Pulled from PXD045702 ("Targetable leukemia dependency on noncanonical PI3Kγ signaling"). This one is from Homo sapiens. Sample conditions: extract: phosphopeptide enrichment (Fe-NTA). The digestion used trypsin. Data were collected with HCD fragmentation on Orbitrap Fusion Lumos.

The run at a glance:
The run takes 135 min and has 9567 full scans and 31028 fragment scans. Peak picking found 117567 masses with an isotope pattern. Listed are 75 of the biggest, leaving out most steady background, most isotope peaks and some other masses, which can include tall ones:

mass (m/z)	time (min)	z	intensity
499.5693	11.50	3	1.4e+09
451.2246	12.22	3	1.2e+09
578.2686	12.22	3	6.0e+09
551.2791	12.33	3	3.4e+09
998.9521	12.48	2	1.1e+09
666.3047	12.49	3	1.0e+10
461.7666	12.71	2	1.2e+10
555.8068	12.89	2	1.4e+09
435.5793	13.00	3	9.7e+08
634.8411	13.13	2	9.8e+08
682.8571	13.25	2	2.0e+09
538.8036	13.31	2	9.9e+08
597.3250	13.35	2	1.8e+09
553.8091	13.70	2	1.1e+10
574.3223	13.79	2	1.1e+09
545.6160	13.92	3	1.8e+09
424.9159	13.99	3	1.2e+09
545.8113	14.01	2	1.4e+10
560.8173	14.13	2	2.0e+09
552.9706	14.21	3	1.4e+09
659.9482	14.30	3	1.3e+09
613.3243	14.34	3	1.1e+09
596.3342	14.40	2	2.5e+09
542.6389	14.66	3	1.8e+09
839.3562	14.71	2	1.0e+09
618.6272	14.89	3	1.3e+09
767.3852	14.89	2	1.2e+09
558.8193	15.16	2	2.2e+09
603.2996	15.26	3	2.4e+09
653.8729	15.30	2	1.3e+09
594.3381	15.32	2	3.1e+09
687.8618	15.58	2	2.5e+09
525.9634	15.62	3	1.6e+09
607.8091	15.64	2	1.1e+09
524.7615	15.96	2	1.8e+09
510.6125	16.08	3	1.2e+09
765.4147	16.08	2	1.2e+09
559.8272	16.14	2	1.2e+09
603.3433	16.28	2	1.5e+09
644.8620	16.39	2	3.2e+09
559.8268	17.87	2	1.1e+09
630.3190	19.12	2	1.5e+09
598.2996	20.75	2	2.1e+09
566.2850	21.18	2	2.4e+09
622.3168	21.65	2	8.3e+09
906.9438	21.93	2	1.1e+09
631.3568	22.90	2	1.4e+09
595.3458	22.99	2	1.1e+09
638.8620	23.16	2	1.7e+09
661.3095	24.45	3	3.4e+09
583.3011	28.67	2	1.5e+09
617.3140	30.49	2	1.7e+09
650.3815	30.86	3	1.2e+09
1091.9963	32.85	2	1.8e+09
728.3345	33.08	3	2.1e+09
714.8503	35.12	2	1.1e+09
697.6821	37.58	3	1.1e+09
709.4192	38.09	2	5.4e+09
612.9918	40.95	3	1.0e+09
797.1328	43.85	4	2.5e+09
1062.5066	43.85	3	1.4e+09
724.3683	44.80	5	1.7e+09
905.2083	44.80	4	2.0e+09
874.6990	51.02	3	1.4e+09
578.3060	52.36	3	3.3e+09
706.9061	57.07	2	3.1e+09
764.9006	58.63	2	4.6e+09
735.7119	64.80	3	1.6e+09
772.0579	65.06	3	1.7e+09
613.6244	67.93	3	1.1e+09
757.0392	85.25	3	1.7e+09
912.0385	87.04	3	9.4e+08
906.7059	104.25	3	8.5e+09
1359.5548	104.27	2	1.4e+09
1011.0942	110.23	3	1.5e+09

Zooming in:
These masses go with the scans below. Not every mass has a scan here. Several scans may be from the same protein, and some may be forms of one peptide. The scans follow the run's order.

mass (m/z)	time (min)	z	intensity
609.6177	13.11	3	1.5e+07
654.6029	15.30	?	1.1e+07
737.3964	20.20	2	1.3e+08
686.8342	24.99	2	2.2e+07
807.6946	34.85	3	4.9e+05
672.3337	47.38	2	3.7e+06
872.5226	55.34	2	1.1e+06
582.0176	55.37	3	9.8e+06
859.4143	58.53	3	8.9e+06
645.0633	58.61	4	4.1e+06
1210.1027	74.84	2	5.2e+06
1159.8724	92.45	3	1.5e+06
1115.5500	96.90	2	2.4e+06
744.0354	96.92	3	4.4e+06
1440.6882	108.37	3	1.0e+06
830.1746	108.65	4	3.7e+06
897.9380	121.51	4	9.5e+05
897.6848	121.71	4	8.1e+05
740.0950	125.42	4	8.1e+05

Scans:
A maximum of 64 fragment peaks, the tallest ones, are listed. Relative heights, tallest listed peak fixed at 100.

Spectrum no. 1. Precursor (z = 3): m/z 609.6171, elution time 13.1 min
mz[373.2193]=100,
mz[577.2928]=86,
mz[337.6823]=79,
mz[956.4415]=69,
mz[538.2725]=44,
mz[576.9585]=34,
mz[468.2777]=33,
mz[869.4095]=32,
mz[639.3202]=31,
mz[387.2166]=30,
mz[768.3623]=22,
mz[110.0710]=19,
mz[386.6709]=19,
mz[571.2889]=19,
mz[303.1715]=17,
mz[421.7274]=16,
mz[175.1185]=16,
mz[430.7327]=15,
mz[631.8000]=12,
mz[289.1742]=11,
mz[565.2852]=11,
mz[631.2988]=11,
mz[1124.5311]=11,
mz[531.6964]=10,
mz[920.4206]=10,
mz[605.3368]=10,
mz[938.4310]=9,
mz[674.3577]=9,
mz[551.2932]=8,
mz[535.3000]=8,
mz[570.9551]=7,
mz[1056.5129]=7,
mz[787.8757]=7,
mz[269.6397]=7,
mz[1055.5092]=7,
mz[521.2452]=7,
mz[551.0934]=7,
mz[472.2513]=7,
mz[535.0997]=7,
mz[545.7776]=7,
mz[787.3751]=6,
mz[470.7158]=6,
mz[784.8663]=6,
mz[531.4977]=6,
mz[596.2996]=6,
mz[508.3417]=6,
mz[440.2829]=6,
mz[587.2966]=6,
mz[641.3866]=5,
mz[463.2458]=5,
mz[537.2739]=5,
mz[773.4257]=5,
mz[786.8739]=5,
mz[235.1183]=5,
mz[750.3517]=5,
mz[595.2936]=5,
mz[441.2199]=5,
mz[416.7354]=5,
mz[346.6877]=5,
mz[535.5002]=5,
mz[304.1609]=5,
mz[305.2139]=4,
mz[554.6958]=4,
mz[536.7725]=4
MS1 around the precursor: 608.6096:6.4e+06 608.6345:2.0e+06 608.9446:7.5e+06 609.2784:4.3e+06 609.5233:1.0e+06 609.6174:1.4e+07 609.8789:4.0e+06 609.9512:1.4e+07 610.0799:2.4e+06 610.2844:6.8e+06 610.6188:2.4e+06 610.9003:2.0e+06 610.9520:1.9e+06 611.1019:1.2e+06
Putative peptide: (+304.21)-YHS(+79.97)VSTETPHER
Reliability: 99%
From: TBC1 domain family member 1 (TBC1D1, Q86TI0)
Ion assignments:
m/z 337.6823: b3-H3PO4(2+)
m/z 956.4415: y8
m/z 538.2725: y4
m/z 576.9585: precursor-H3PO4(3+)
m/z 468.2777: b1
m/z 869.4095: y7
m/z 639.3202: y5
m/z 387.2166: b4-H3PO4(2+)
m/z 768.3623: y6
m/z 110.0710: immonium H
m/z 386.6709: b3(2+)
m/z 303.1715: b2(2+)
m/z 175.1185: y1
m/z 430.7327: b5-H3PO4(2+)
m/z 631.8000: y11-H3PO4(2+)+i
m/z 631.2988: y11-H3PO4(2+)
m/z 1124.5311: y10-H3PO4
m/z 605.3368: b2
m/z 938.4310: y8-H2O
m/z 674.3577: b3-H3PO4
m/z 1056.5129: y9+i
m/z 269.6397: y4(2+)
m/z 1055.5092: y9
m/z 521.2452: y4-NH3
m/z 545.7776: b7-H3PO4(2+)
m/z 470.7158: b5-H2O(2+)
m/z 596.2996: b8-H3PO4(2+)
m/z 440.2829: a1
m/z 773.4257: b4-H3PO4
m/z 235.1183: int(PH)
m/z 750.3517: y6-H2O
m/z 441.2199: y3
m/z 304.1609: y2
m/z 305.2139: whole tag

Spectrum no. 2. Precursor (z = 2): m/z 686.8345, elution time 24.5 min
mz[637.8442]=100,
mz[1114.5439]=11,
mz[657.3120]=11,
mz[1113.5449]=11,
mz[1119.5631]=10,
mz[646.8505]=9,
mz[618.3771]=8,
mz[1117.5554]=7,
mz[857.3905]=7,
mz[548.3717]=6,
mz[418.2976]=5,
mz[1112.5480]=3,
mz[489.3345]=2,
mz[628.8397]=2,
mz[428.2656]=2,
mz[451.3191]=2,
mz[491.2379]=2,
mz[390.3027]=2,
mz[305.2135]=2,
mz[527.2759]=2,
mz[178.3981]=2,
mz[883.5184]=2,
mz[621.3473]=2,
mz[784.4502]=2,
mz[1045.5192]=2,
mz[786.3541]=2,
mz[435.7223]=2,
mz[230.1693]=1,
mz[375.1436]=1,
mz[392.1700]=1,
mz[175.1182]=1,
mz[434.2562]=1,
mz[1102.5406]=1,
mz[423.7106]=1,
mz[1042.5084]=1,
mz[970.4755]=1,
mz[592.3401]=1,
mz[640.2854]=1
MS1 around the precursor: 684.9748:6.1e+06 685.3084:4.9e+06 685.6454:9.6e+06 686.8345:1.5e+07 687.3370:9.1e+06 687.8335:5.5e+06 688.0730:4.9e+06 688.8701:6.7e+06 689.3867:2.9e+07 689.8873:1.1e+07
Putative peptide: (+304.21)-IAEPS(+79.97)VC(+57.02)GR
Reliability: 99%
From: DNA replication licensing factor MCM4 (MCM4, P33991)
Ion assignments:
m/z 637.8442: precursor-H3PO4(2+)
m/z 657.3120: y6-H3PO4
m/z 618.3771: b3
m/z 857.3905: y8-H3PO4
m/z 418.2976: b1
m/z 489.3345: b2
m/z 491.2379: y4
m/z 390.3027: a1
m/z 305.2135: whole tag
m/z 883.5184: b6-H3PO4
m/z 784.4502: b5-H3PO4
m/z 786.3541: y7-H3PO4
m/z 375.1436: y3-NH3
m/z 392.1700: y3
m/z 175.1182: y1

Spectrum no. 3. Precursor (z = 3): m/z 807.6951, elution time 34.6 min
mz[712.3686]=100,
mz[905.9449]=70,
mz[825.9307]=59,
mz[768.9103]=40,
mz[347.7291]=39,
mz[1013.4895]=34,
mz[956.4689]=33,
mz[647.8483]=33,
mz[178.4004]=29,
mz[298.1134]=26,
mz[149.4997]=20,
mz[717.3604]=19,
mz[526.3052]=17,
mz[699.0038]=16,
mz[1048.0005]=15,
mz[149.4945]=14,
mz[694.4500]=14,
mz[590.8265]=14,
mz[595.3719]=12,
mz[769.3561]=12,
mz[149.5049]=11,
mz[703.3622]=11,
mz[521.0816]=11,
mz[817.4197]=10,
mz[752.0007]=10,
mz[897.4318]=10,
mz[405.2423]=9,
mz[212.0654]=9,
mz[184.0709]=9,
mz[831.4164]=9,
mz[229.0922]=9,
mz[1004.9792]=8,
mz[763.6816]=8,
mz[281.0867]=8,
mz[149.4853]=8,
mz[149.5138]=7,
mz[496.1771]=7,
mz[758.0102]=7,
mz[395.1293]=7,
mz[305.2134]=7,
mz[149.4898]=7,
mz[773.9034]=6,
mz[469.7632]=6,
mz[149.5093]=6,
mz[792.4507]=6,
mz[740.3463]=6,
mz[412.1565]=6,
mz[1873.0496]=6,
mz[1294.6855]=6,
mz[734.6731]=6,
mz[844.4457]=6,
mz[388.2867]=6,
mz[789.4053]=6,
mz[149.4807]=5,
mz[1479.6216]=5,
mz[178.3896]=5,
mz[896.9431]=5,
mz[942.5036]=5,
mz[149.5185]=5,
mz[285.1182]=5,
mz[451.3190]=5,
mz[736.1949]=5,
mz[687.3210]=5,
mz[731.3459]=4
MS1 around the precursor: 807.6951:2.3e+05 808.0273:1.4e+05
Putative peptide: no peptide assigned

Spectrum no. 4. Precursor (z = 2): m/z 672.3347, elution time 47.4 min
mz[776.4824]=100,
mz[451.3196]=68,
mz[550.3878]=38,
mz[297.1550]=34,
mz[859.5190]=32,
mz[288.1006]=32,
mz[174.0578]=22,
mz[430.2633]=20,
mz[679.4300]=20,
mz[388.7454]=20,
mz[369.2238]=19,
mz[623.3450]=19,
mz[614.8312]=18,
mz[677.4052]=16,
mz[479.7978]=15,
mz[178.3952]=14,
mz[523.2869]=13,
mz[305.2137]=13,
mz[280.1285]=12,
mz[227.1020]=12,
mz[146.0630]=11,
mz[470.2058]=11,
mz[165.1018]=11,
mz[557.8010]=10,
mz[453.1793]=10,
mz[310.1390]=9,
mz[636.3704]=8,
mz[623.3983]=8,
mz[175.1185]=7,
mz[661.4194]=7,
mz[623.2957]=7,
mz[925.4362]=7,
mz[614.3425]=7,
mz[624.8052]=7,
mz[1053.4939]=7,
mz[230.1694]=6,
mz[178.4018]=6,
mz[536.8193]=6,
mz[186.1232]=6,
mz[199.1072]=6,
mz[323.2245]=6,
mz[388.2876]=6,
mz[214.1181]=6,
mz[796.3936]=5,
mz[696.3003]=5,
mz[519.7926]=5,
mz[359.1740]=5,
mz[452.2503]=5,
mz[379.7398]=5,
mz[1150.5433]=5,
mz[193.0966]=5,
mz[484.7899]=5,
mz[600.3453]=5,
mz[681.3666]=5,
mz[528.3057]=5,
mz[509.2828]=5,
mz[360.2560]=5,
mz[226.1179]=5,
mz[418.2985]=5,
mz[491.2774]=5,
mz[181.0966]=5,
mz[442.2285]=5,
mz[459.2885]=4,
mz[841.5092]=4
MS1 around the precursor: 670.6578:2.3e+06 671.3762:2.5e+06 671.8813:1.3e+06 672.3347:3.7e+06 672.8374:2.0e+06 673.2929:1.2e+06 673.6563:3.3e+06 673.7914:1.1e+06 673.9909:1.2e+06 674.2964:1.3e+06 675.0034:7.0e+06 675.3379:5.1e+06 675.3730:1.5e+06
Putative peptide: (+42.01)-MNVT(+79.97)PEVK(+304.21)
Reliability: 99%
From: G patch domain-containing protein 4 (GPATCH4, Q5T3I0)
Ion assignments:
m/z 776.4824: y4
m/z 451.3196: y1
m/z 550.3878: y2
m/z 859.5190: y5-H3PO4
m/z 288.1006: b2
m/z 174.0578: b1
m/z 430.2633: y5-H3PO4(2+)
m/z 679.4300: y3
m/z 388.7454: y4(2+)
m/z 623.3450: precursor-H3PO4(2+)
m/z 479.7978: y6-H3PO4(2+)
m/z 305.2137: whole tag
m/z 227.1020: int(PE)
m/z 146.0630: a1
m/z 470.2058: b4-H3PO4
m/z 661.4194: y3-H2O
m/z 536.8193: y7-H3PO4(2+)
m/z 186.1232: int(NV-CO)
m/z 199.1072: int(PE-CO)
m/z 214.1181: int(NV)
m/z 696.3003: b6-H3PO4
m/z 359.1740: a3
m/z 379.7398: y4-H2O(2+)

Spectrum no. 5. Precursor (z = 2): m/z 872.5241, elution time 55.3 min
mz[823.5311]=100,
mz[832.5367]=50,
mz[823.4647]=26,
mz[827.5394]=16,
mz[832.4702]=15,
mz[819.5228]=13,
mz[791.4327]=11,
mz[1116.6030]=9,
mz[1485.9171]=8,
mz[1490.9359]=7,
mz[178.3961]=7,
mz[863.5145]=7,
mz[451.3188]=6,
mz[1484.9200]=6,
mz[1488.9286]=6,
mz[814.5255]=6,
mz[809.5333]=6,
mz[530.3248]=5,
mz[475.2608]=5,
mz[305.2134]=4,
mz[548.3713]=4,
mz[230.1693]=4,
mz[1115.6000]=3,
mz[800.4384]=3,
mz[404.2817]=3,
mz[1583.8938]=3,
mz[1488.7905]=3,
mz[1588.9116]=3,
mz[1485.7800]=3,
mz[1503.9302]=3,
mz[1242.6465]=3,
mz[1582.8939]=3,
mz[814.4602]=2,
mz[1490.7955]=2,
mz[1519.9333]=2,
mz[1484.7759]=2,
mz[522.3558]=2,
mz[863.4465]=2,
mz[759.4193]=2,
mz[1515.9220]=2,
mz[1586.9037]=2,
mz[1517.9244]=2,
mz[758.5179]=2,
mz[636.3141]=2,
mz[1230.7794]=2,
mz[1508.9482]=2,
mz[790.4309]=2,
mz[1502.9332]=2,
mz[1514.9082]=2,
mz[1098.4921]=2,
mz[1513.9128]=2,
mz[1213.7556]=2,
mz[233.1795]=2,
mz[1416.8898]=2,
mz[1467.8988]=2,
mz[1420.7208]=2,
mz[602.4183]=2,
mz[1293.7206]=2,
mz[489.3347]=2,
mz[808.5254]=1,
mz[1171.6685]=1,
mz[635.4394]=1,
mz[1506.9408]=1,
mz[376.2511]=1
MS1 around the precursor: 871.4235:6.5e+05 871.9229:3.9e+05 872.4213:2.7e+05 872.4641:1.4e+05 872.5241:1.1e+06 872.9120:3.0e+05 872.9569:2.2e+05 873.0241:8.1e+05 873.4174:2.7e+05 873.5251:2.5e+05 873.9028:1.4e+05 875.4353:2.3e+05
Putative peptide: (+304.21)-ALIRS(+79.97)PSLAK(+304.21)
Reliability: 99%
From: Low density lipoprotein receptor adapter protein 1 (LDLRAP1, Q5SW96)
Ion assignments:
m/z 823.5311: precursor-H3PO4(2+)
m/z 827.5394: b5-H3PO4
m/z 819.5228: y5
m/z 863.5145: precursor-H2O(2+)
m/z 451.3188: y1
m/z 305.2134: whole tag
m/z 522.3558: y2
m/z 758.5179: b4
m/z 602.4183: b3
m/z 1293.7206: b9
m/z 489.3347: b2
m/z 635.4394: y3
m/z 376.2511: b1

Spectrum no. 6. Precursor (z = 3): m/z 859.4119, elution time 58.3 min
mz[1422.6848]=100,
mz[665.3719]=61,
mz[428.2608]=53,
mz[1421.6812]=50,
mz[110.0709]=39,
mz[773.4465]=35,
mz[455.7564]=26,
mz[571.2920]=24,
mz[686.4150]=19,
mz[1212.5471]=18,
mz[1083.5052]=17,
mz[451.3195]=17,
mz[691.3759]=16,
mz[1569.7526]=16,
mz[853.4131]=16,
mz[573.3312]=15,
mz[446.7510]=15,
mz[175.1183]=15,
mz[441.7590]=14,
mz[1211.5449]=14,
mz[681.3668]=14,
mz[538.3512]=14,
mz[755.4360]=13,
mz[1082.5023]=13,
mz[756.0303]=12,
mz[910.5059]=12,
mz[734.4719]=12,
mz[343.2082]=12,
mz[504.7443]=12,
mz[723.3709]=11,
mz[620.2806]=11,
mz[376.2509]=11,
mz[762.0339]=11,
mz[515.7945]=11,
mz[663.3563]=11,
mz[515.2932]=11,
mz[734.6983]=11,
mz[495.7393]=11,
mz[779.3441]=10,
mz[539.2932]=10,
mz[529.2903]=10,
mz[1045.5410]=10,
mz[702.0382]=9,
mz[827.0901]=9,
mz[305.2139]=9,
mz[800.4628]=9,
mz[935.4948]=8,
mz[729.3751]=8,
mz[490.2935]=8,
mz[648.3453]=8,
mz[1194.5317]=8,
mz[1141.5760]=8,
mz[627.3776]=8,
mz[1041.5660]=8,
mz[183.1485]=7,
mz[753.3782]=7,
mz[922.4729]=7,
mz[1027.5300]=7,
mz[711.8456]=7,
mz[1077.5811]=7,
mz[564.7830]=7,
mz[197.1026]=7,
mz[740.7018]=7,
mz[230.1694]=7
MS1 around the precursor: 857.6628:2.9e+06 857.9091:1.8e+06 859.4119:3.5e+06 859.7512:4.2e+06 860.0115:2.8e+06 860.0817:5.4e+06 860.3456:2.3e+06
Putative peptide: (+304.21)-ANT(+79.97)LSHFPIEC(+57.02)QEPPQPAR
Reliability: 85%
Could also be: (+304.21)-ANTLS(+79.97)HFPIEC(+57.02)QEPPQPAR (confidence 15%)
From: TBC1 domain family member 1 (TBC1D1, Q86TI0)
Ion assignments under the best match:
m/z 665.3719: y6
m/z 1421.6812: y12
m/z 110.0709: immonium H
m/z 773.4465: b5-H3PO4
m/z 455.7564: b6-H3PO4(2+)
m/z 686.4150: b4-H3PO4
m/z 1212.5471: y10+i
m/z 1083.5052: y9+i
m/z 853.4131: y14(2+)
m/z 573.3312: b3-H3PO4
m/z 175.1183: y1
m/z 1211.5449: y10
m/z 1082.5023: y9
m/z 910.5059: b6-H3PO4
m/z 343.2082: y3
m/z 504.7443: b6(2+)
m/z 376.2509: b1
m/z 495.7393: b6-H2O(2+)
m/z 529.2903: b7-H3PO4(2+)
m/z 305.2139: whole tag
m/z 490.2935: b2
m/z 648.3453: y6-NH3
m/z 922.4729: y8

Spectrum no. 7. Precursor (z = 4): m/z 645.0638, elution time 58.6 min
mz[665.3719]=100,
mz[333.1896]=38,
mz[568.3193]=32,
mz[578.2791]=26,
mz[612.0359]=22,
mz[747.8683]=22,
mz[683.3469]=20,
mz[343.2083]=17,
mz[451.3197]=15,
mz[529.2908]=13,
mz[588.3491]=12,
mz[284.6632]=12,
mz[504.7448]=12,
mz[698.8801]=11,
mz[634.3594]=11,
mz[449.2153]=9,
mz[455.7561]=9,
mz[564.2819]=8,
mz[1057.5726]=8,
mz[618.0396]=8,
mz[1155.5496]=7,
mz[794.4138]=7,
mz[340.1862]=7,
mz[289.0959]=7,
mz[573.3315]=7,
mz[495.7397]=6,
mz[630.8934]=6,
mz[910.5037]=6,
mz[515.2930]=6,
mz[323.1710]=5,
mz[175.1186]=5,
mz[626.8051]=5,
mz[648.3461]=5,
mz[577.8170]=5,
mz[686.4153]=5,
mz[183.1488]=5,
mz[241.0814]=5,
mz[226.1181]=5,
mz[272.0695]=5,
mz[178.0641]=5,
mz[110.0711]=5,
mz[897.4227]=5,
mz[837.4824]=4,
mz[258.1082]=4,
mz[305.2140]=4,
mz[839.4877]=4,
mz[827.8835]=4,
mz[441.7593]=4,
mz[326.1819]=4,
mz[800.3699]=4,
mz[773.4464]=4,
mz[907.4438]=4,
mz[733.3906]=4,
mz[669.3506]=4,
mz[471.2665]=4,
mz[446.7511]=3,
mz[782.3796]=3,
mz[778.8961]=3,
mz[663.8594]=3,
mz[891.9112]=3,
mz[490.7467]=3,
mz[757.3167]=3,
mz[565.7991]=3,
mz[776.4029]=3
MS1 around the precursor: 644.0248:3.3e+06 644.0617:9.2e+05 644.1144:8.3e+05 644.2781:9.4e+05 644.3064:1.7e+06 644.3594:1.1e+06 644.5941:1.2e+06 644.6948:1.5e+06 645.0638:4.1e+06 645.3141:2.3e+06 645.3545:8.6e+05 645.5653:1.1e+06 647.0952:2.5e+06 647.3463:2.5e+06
Putative peptide: (+304.21)-ANT(+79.97)LSHFPIEC(+57.02)QEPPQPAR isolated at M+1
Reliability: 75%
Could also be: (+304.21)-ANTLS(+79.97)HFPIEC(+57.02)QEPPQPAR isolated at M+1 (confidence 25%)
From: TBC1 domain family member 1 (TBC1D1, Q86TI0)
Ion assignments under the best match:
m/z 665.3719: y6
m/z 333.1896: y6(2+)
m/z 568.3193: y5
m/z 578.2791: b7(2+)
m/z 747.8683: b10(2+)
m/z 683.3469: b9(2+)
m/z 343.2083: y3
m/z 529.2908: b7-H3PO4(2+)
m/z 284.6632: y5(2+)
m/z 504.7448: b6(2+)
m/z 698.8801: b10-H3PO4(2+)
m/z 634.3594: b9-H3PO4(2+)
m/z 455.7561: b6-H3PO4(2+)
m/z 1057.5726: b7-H3PO4
m/z 1155.5496: b7
m/z 794.4138: y7
m/z 340.1862: int(PIE)
m/z 289.0959: int(C(+57.02)Q)
m/z 573.3315: b3-H3PO4
m/z 495.7397: b6-H2O(2+)
m/z 910.5037: b6-H3PO4
m/z 323.1710: int(PPQ)
m/z 175.1186: y1
m/z 626.8051: b8(2+)
m/z 648.3461: y6-NH3
m/z 577.8170: b8-H3PO4(2+)
m/z 686.4153: b4-H3PO4
m/z 226.1181: int(PQ)
m/z 110.0711: immonium H
m/z 258.1082: int(QE)
m/z 305.2140: whole tag
m/z 827.8835: b11(2+)
m/z 326.1819: y3-NH3
m/z 773.4464: b5-H3PO4
m/z 907.4438: b13-H3PO4(2+)
m/z 471.2665: y4
m/z 778.8961: b11-H3PO4(2+)
m/z 891.9112: b12(2+)
m/z 757.3167: int(PIEC(+57.02)QE)
m/z 776.4029: y7-H2O

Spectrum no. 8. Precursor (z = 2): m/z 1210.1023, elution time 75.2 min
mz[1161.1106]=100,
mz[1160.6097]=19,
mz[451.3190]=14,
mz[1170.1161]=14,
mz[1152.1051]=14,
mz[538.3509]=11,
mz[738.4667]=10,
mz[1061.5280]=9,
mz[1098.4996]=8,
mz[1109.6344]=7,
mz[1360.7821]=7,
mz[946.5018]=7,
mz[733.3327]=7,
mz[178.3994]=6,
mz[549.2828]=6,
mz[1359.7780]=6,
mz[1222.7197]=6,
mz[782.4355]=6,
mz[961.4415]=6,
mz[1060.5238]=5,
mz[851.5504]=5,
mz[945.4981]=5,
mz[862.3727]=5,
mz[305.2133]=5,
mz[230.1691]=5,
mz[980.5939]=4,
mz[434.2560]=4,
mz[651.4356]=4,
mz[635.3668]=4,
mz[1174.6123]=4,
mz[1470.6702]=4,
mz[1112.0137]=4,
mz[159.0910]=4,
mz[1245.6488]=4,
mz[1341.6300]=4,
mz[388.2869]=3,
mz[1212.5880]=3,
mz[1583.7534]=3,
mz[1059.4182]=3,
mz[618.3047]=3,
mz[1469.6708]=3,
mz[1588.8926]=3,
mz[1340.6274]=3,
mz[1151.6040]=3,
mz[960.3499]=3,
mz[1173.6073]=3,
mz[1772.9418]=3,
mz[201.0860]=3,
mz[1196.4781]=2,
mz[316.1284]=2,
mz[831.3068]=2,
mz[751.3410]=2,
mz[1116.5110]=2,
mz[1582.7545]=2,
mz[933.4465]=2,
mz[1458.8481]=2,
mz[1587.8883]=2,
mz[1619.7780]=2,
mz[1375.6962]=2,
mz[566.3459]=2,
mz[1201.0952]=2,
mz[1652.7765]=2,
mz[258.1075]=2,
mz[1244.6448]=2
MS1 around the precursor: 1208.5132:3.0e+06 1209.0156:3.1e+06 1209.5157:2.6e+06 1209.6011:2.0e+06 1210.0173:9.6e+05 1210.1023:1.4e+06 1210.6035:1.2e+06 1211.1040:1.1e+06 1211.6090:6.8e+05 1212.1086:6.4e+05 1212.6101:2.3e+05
Putative peptide: no peptide assigned

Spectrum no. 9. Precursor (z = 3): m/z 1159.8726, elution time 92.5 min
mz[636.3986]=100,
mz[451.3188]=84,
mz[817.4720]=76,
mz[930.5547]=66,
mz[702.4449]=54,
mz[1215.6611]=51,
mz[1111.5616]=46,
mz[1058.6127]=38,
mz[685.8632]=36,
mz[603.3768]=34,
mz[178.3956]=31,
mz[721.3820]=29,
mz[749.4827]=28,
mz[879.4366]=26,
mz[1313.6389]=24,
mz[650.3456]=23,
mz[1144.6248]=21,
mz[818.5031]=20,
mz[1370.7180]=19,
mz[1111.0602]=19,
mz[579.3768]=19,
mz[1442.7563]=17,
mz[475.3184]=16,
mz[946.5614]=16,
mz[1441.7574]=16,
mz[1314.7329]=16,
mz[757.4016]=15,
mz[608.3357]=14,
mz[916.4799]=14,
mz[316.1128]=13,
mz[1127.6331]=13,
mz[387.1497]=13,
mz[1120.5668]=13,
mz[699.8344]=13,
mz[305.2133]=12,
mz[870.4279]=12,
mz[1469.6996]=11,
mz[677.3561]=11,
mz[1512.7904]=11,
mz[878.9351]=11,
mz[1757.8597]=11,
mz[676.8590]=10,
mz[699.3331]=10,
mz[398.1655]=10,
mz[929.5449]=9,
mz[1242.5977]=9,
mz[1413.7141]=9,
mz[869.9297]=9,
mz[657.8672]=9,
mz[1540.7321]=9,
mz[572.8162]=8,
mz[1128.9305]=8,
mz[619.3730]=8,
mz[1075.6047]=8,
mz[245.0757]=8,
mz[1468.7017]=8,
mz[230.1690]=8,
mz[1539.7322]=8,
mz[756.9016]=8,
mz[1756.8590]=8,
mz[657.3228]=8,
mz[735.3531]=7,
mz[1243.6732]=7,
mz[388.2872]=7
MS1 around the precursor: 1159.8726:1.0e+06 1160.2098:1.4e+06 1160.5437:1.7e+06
Putative peptide: (+304.21)-GLQVDLQS(+79.97)DGAAAEDIVAS(+79.97)EQS(+79.97)LGQK(+304.21)
Reliability: 95%
From: DNA replication licensing factor MCM4 (MCM4, P33991)
Ion assignments:
m/z 636.3986: y3
m/z 451.3188: y1
m/z 817.4720: b5
m/z 930.5547: b6
m/z 702.4449: b4
m/z 1058.6127: b7
m/z 603.3768: b3
m/z 749.4827: y4
m/z 1313.6389: y9-H3PO4
m/z 818.5031: y5-H3PO4
m/z 1370.7180: b11-H3PO4
m/z 579.3768: y2
m/z 1442.7563: b12-H3PO4+i
m/z 475.3184: b2
m/z 946.5614: y6-H3PO4
m/z 1441.7574: b12-H3PO4
m/z 916.4799: y5
m/z 316.1128: int(AED)
m/z 1127.6331: b8-H3PO4
m/z 387.1497: int(AAED)
m/z 305.2133: whole tag
m/z 1469.6996: b11+i
m/z 1512.7904: b13-H3PO4
m/z 1757.8597: b15-H3PO4+i
m/z 1242.5977: y8-H3PO4
m/z 1540.7321: b12+i
m/z 619.3730: y3-NH3
m/z 1075.6047: y7-H3PO4
m/z 245.0757: int(ED)
m/z 1468.7017: b11
m/z 1539.7322: b12
m/z 1756.8590: b15-H3PO4
m/z 657.3228: y9-H3PO4(2+)

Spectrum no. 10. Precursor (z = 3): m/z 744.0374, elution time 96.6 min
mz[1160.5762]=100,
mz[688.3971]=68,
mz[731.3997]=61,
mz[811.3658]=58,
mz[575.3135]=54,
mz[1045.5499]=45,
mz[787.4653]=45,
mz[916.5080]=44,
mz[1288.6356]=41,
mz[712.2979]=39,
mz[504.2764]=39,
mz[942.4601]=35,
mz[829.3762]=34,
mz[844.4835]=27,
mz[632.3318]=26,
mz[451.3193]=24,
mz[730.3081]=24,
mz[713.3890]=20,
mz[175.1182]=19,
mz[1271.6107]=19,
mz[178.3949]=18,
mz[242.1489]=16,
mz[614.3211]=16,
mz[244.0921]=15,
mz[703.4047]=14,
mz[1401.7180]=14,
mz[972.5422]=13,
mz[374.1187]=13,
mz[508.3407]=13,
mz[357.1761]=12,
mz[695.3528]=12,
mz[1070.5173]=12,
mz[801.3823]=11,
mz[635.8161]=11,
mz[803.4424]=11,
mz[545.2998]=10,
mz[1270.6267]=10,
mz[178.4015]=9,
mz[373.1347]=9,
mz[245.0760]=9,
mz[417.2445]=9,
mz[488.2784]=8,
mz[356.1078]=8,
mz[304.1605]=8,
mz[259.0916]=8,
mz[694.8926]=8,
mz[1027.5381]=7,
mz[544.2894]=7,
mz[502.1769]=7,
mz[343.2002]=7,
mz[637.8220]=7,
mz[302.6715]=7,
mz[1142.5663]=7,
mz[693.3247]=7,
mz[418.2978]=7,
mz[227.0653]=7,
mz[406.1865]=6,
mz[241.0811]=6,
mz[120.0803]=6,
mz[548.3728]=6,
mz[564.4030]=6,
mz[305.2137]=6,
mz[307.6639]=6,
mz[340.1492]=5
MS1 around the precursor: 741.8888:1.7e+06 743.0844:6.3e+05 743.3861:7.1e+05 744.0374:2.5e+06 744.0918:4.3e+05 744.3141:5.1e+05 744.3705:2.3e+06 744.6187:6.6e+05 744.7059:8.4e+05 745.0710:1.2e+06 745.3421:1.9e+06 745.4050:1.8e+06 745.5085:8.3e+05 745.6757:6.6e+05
Putative peptide: (+304.21)-GGS(+79.97)GSVLQDEEVLASLER
Reliability: 99%
From: Ubiquitin-associated protein 1 (UBAP1, Q9NZ09)
Ion assignments:
m/z 1160.5762: y10
m/z 688.3971: y6
m/z 731.3997: b6-H3PO4
m/z 811.3658: b6-H2O
m/z 575.3135: y5
m/z 1045.5499: y9
m/z 787.4653: y7
m/z 916.5080: y8
m/z 1288.6356: y11
m/z 712.2979: b5-H2O
m/z 504.2764: y4
m/z 942.4601: b7
m/z 829.3762: b6
m/z 844.4835: b7-H3PO4
m/z 632.3318: b5-H3PO4
m/z 730.3081: b5
m/z 175.1182: y1
m/z 1271.6107: y11-NH3
m/z 242.1489: int(LQ)
m/z 244.0921: int(QD)
m/z 1401.7180: y12
m/z 972.5422: b8-H3PO4
m/z 374.1187: int(DEE)
m/z 357.1761: int(LQD)
m/z 1070.5173: b8
m/z 801.3823: a6
m/z 635.8161: y11-H2O(2+)
m/z 545.2998: b4-H3PO4
m/z 1270.6267: y11-H2O
m/z 373.1347: int(QDE)
m/z 245.0760: int(DE)
m/z 417.2445: y3
m/z 488.2784: b3-H3PO4
m/z 356.1078: int(DEE-H2O)
m/z 304.1605: y2
m/z 259.0916: int(EE)
m/z 1027.5381: y9-H2O
m/z 502.1769: int(QDEE)
m/z 1142.5663: y10-H2O
m/z 227.0653: int(DE-H2O)
m/z 241.0811: int(EE-H2O)
m/z 305.2137: whole tag

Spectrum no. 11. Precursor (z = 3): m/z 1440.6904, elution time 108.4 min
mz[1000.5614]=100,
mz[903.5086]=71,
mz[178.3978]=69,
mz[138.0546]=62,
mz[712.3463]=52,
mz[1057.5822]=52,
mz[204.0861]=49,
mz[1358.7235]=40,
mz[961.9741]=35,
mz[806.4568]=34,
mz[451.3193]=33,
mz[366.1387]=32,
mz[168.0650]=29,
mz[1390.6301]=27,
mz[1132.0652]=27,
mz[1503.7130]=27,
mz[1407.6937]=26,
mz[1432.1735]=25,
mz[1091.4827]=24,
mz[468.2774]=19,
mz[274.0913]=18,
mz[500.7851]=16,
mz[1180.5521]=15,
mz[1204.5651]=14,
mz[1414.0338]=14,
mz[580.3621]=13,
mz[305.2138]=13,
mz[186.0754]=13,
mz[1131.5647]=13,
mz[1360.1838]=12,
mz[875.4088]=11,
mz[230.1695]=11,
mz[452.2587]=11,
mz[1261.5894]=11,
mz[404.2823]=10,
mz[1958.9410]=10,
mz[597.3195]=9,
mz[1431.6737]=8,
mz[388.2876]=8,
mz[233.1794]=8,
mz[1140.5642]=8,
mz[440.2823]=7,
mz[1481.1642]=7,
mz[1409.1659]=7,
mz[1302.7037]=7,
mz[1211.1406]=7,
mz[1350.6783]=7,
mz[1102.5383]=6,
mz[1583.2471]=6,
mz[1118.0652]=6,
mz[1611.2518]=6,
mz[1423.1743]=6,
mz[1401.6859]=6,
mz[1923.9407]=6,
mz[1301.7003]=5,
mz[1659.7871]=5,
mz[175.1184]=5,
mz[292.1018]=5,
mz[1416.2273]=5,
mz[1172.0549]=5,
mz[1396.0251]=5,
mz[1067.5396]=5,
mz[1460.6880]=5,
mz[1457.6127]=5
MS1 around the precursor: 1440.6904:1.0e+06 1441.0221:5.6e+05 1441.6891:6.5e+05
Putative peptide: (+304.21)-YEDYSELGELPPRS(+79.97)PLEPVC(+57.02)EDGPFGPPPEEK(+304.21) isolated at M+2
Reliability: 99%
From: TBC1 domain family member 1 (TBC1D1, Q86TI0)
Ion assignments:
m/z 1000.5614: y6
m/z 903.5086: y5
m/z 712.3463: b3
m/z 1057.5822: y7
m/z 1358.7235: y10
m/z 961.9741: b14-H3PO4(2+)
m/z 806.4568: y4
m/z 451.3193: y1
m/z 1390.6301: b9
m/z 1132.0652: b17-H3PO4(2+)+i
m/z 1503.7130: b10
m/z 1432.1735: b22-H3PO4(2+)+i
m/z 1091.4827: b6
m/z 468.2774: b1
m/z 500.7851: y6(2+)
m/z 1180.5521: b17(2+)
m/z 1204.5651: b7
m/z 580.3621: y2
m/z 305.2138: whole tag
m/z 1131.5647: b17-H3PO4(2+)
m/z 875.4088: b4
m/z 452.2587: y5(2+)
m/z 1261.5894: b8
m/z 1958.9410: y15
m/z 597.3195: b2
m/z 1431.6737: b22-H3PO4(2+)
m/z 1140.5642: y18-H2O(2+)
m/z 440.2823: a1
m/z 1302.7037: y9+i
m/z 1301.7003: y9

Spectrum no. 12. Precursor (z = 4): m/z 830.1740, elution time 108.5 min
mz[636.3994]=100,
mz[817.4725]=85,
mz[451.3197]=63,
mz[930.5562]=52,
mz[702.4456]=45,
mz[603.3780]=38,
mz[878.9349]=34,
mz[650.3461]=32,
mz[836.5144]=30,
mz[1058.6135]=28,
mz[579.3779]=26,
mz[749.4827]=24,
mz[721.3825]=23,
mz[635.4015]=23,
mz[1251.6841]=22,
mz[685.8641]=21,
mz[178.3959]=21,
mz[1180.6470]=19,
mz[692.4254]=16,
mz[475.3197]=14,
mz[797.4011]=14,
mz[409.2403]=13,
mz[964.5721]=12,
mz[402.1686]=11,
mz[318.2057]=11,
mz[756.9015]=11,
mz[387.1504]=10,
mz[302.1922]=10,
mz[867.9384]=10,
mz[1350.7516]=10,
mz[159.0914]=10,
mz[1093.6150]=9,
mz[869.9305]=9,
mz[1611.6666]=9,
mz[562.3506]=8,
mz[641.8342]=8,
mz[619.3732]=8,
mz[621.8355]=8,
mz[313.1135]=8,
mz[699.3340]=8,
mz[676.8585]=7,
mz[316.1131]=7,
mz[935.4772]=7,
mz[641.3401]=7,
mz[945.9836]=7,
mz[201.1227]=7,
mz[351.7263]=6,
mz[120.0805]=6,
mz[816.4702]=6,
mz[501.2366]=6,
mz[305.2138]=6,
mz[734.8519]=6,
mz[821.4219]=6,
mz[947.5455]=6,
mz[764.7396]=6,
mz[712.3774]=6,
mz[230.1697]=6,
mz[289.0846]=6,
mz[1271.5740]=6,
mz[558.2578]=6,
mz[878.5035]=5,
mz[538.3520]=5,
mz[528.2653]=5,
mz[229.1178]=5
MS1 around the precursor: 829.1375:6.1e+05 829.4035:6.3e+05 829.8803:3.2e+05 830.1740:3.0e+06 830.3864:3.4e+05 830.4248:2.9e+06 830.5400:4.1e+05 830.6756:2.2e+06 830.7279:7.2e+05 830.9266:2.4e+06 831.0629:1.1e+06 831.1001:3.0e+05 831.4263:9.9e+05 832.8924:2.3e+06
Against scan 9, this peptide measures about 159.93 Da lighter. The peaks in common include scan 9's b4, b5, b6, b7, y1, y2, y3 and y4.
Putative peptide: (+304.21)-GLQVDLQS(+79.97)DGAAAEDIVASEQSLGQK(+304.21)
Reliability: 99%
From: DNA replication licensing factor MCM4 (MCM4, P33991)
Ion assignments:
m/z 636.3994: y3
m/z 817.4725: b5
m/z 451.3197: y1
m/z 930.5562: b6
m/z 702.4456: b4
m/z 603.3780: b3
m/z 836.5144: y5
m/z 1058.6135: b7
m/z 579.3779: y2
m/z 749.4827: y4
m/z 1251.6841: y9
m/z 1180.6470: y8
m/z 475.3197: b2
m/z 964.5721: y6
m/z 387.1504: int(AAED)
m/z 1350.7516: y10
m/z 1093.6150: y7
m/z 562.3506: y2-NH3
m/z 619.3732: y3-NH3
m/z 316.1131: int(AED)
m/z 201.1227: int(SL)
m/z 305.2138: whole tag
m/z 947.5455: y6-NH3
m/z 229.1178: int(DL)

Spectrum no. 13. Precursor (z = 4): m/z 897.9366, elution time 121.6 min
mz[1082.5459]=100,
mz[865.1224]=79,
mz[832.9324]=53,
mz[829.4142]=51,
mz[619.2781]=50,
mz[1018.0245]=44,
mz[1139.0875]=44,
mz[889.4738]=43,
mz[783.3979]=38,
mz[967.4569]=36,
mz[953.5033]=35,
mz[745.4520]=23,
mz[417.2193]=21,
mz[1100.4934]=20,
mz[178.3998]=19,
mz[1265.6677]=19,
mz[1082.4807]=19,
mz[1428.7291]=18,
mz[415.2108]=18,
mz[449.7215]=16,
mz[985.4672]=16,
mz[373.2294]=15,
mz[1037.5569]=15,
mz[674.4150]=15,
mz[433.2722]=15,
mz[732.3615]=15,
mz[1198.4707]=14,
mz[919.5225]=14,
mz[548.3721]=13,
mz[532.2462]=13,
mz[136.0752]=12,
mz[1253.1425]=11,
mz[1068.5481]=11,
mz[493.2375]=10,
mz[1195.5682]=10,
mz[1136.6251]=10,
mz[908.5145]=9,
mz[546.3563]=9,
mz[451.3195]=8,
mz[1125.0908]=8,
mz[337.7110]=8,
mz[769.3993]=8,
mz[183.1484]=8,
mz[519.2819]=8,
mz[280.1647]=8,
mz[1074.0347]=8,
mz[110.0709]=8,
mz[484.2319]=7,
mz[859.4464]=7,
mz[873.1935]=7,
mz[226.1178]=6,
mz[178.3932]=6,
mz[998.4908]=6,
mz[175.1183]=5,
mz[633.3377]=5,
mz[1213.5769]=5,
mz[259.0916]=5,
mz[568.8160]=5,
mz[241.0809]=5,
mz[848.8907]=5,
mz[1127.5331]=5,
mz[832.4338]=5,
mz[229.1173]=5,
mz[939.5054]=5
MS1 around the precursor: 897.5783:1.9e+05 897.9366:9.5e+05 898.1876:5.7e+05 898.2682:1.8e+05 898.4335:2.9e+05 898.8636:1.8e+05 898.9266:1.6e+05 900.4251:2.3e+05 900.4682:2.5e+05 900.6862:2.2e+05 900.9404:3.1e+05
Putative peptide: (+304.21)-QLQAYEVEYHVLQEELIDSS(+79.97)PLSDNQR isolated at M+1
Reliability: 98%
From: TBC1 domain family member 1 (TBC1D1, Q86TI0)
Ion assignments:
m/z 1082.5459: b15(2+)
m/z 832.9324: b11(2+)
m/z 829.4142: y7
m/z 619.2781: y5
m/z 1018.0245: b14(2+)
m/z 1139.0875: b16(2+)
m/z 889.4738: b12(2+)
m/z 783.3979: b10(2+)
m/z 953.5033: b13(2+)
m/z 745.4520: b4
m/z 417.2193: y3
m/z 1100.4934: y10-H3PO4
m/z 1265.6677: b8
m/z 1428.7291: b9
m/z 415.2108: y7(2+)
m/z 449.7215: y8-H3PO4(2+)
m/z 985.4672: y9-H3PO4
m/z 1037.5569: b6
m/z 674.4150: b3
m/z 433.2722: b1
m/z 732.3615: y6
m/z 1198.4707: y10
m/z 532.2462: y4
m/z 136.0752: immonium Y
m/z 1253.1425: b18(2+)
m/z 493.2375: y9-H3PO4(2+)
m/z 1136.6251: b7
m/z 908.5145: b5
m/z 546.3563: b2
m/z 1074.0347: b15-NH3(2+)
m/z 110.0709: immonium H
m/z 873.1935: precursor-H3PO4(4+)
m/z 175.1183: y1
m/z 1213.5769: y11-H3PO4
m/z 259.0916: int(EE)
m/z 241.0809: int(EE-H2O)
m/z 229.1173: int(EV)

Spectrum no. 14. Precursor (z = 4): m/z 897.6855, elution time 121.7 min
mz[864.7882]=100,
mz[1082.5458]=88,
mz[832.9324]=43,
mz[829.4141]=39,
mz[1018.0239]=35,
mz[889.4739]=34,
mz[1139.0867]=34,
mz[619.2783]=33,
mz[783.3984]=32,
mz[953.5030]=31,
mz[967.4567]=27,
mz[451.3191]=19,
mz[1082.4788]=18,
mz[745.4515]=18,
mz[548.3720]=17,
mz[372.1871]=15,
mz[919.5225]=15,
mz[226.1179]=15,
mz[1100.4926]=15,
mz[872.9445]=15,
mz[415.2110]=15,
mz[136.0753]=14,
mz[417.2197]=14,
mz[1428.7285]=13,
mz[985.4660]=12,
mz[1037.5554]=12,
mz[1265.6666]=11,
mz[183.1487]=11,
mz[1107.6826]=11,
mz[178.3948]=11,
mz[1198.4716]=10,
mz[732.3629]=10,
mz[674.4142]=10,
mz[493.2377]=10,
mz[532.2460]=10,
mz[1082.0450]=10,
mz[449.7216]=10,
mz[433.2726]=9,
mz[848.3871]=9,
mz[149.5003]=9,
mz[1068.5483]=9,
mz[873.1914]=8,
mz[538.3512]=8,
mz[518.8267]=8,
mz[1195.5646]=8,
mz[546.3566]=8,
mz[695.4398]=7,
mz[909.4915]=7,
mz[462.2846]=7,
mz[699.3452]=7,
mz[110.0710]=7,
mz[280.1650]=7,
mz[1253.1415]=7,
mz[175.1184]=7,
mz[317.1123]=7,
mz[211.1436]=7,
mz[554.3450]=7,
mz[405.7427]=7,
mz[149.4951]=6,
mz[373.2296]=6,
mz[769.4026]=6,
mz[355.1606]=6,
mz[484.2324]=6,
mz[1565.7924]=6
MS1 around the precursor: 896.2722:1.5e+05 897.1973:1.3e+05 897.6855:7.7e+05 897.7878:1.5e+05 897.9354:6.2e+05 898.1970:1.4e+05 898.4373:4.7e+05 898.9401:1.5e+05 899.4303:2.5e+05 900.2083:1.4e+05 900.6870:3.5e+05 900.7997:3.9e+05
Putative peptide: (+304.21)-QLQAYEVEYHVLQEELIDSS(+79.97)PLSDNQR
Reliability: 98%
From: TBC1 domain family member 1 (TBC1D1, Q86TI0)
Ion assignments:
m/z 1082.5458: b15(2+)
m/z 832.9324: b11(2+)
m/z 829.4141: y7
m/z 1018.0239: b14(2+)
m/z 889.4739: b12(2+)
m/z 1139.0867: b16(2+)
m/z 619.2783: y5
m/z 783.3984: b10(2+)
m/z 953.5030: b13(2+)
m/z 745.4515: b4
m/z 1100.4926: y10-H3PO4
m/z 415.2110: y7(2+)
m/z 136.0753: immonium Y
m/z 417.2197: y3
m/z 1428.7285: b9
m/z 985.4660: y9-H3PO4
m/z 1037.5554: b6
m/z 1265.6666: b8
m/z 183.1487: int(PL-CO)
m/z 1198.4716: y10
m/z 732.3629: y6
m/z 674.4142: b3
m/z 493.2377: y9-H3PO4(2+)
m/z 532.2460: y4
m/z 449.7216: y8-H3PO4(2+)
m/z 433.2726: b1
m/z 873.1914: precursor-H3PO4(4+)
m/z 546.3566: b2
m/z 110.0710: immonium H
m/z 1253.1415: b18(2+)
m/z 175.1184: y1
m/z 211.1436: int(PL)
m/z 1565.7924: b10

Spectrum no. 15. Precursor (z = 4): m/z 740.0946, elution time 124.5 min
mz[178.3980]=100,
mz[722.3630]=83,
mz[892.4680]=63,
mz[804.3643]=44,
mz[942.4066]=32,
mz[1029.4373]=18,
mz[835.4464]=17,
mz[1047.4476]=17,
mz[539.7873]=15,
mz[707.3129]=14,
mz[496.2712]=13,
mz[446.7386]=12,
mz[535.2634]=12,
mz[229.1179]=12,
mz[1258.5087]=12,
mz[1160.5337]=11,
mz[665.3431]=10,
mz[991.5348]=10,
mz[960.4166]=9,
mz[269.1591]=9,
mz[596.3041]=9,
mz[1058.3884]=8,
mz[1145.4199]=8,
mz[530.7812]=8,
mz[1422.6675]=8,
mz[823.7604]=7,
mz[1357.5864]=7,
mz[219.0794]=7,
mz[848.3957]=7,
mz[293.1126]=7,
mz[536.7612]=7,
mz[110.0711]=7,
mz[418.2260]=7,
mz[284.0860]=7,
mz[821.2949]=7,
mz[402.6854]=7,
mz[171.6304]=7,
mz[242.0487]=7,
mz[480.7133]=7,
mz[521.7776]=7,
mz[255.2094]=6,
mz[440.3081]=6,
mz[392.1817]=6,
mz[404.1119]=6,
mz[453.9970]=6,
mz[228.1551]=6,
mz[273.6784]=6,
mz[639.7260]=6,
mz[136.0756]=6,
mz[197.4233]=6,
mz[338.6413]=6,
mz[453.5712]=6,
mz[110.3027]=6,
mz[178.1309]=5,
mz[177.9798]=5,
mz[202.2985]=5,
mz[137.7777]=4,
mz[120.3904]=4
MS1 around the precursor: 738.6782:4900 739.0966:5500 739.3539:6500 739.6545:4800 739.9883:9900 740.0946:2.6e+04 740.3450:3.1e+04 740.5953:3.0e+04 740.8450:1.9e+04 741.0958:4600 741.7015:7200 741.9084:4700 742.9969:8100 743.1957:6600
Putative peptide: (+304.21)-SESGGLGVSMVEYVLSSS(+79.97)PGDSC(+57.02)LR
Reliability: 85%
Could also be: (+304.21)-SESGGLGVSMVEYVLSS(+79.97)SPGDSC(+57.02)LR (confidence 15%)
From: Pumilio homolog 1 (PUM1, Q14671)
Ion assignments under the best match:
m/z 722.3630: b5
m/z 892.4680: b7
m/z 804.3643: y7
m/z 835.4464: b6
m/z 1047.4476: y10-H3PO4
m/z 707.3129: y6
m/z 535.2634: y4
m/z 229.1179: int(VE)
m/z 1258.5087: y11
m/z 1160.5337: y11-H3PO4
m/z 665.3431: b4
m/z 991.5348: b8
m/z 960.4166: y9-H3PO4
m/z 1058.3884: y9
m/z 1145.4199: y10
m/z 1422.6675: y13-H3PO4
m/z 1357.5864: y12
m/z 219.0794: int(SM)
m/z 293.1126: int(EY)
m/z 402.6854: y7(2+)
m/z 480.7133: y9-H3PO4(2+)
m/z 392.1817: int(VEY)
m/z 136.0756: immonium Y

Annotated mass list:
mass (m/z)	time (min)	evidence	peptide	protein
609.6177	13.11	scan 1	(+304.21)-YHS(+79.97)VSTETPHER	TBC1D1
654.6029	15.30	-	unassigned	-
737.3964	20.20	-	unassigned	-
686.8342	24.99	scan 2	(+304.21)-IAEPS(+79.97)VC(+57.02)GR	MCM4
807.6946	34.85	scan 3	unassigned	-
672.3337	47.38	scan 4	(+42.01)-MNVT(+79.97)PEVK(+304.21)	GPATCH4
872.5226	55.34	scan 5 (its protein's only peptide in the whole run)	(+304.21)-ALIRS(+79.97)PSLAK(+304.21)	LDLRAP1 (rests on one peptide)
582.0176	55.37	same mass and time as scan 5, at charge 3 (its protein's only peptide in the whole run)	(+304.21)-ALIRS(+79.97)PSLAK(+304.21)	LDLRAP1 (rests on one peptide)
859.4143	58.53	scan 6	(+304.21)-ANT(+79.97)LSHFPIEC(+57.02)QEPPQPAR (site uncertain)	TBC1D1
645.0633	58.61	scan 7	(+304.21)-ANT(+79.97)LSHFPIEC(+57.02)QEPPQPAR isolated at M+1 (site uncertain)	TBC1D1
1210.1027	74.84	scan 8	unassigned	-
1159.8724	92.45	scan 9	(+304.21)-GLQVDLQS(+79.97)DGAAAEDIVAS(+79.97)EQS(+79.97)LGQK(+304.21)	MCM4
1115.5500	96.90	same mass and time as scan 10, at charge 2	(+304.21)-GGS(+79.97)GSVLQDEEVLASLER	UBAP1
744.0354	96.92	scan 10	(+304.21)-GGS(+79.97)GSVLQDEEVLASLER	UBAP1
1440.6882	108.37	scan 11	(+304.21)-YEDYSELGELPPRS(+79.97)PLEPVC(+57.02)EDGPFGPPPEEK(+304.21) isolated at M+2	TBC1D1
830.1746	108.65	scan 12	(+304.21)-GLQVDLQS(+79.97)DGAAAEDIVASEQSLGQK(+304.21)	MCM4
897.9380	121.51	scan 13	(+304.21)-QLQAYEVEYHVLQEELIDSS(+79.97)PLSDNQR isolated at M+1	TBC1D1
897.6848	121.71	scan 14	(+304.21)-QLQAYEVEYHVLQEELIDSS(+79.97)PLSDNQR	TBC1D1
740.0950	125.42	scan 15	(+304.21)-SESGGLGVSMVEYVLSSS(+79.97)PGDSC(+57.02)LR (site uncertain)	PUM1

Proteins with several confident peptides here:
- Scans 1, 6, 7, 11, 13 and 14: 4 peptides of TBC1 domain family member 1 (TBC1D1, Q86TI0). These scans cover residues 594-612, 625-636, 682-713 and 1053-1079 of its 1168 residues.
- Scans 2, 9 and 12: 2 peptides of DNA replication licensing factor MCM4 (MCM4, P33991). These scans cover residues 124-149 and 322-330 of its 863 residues.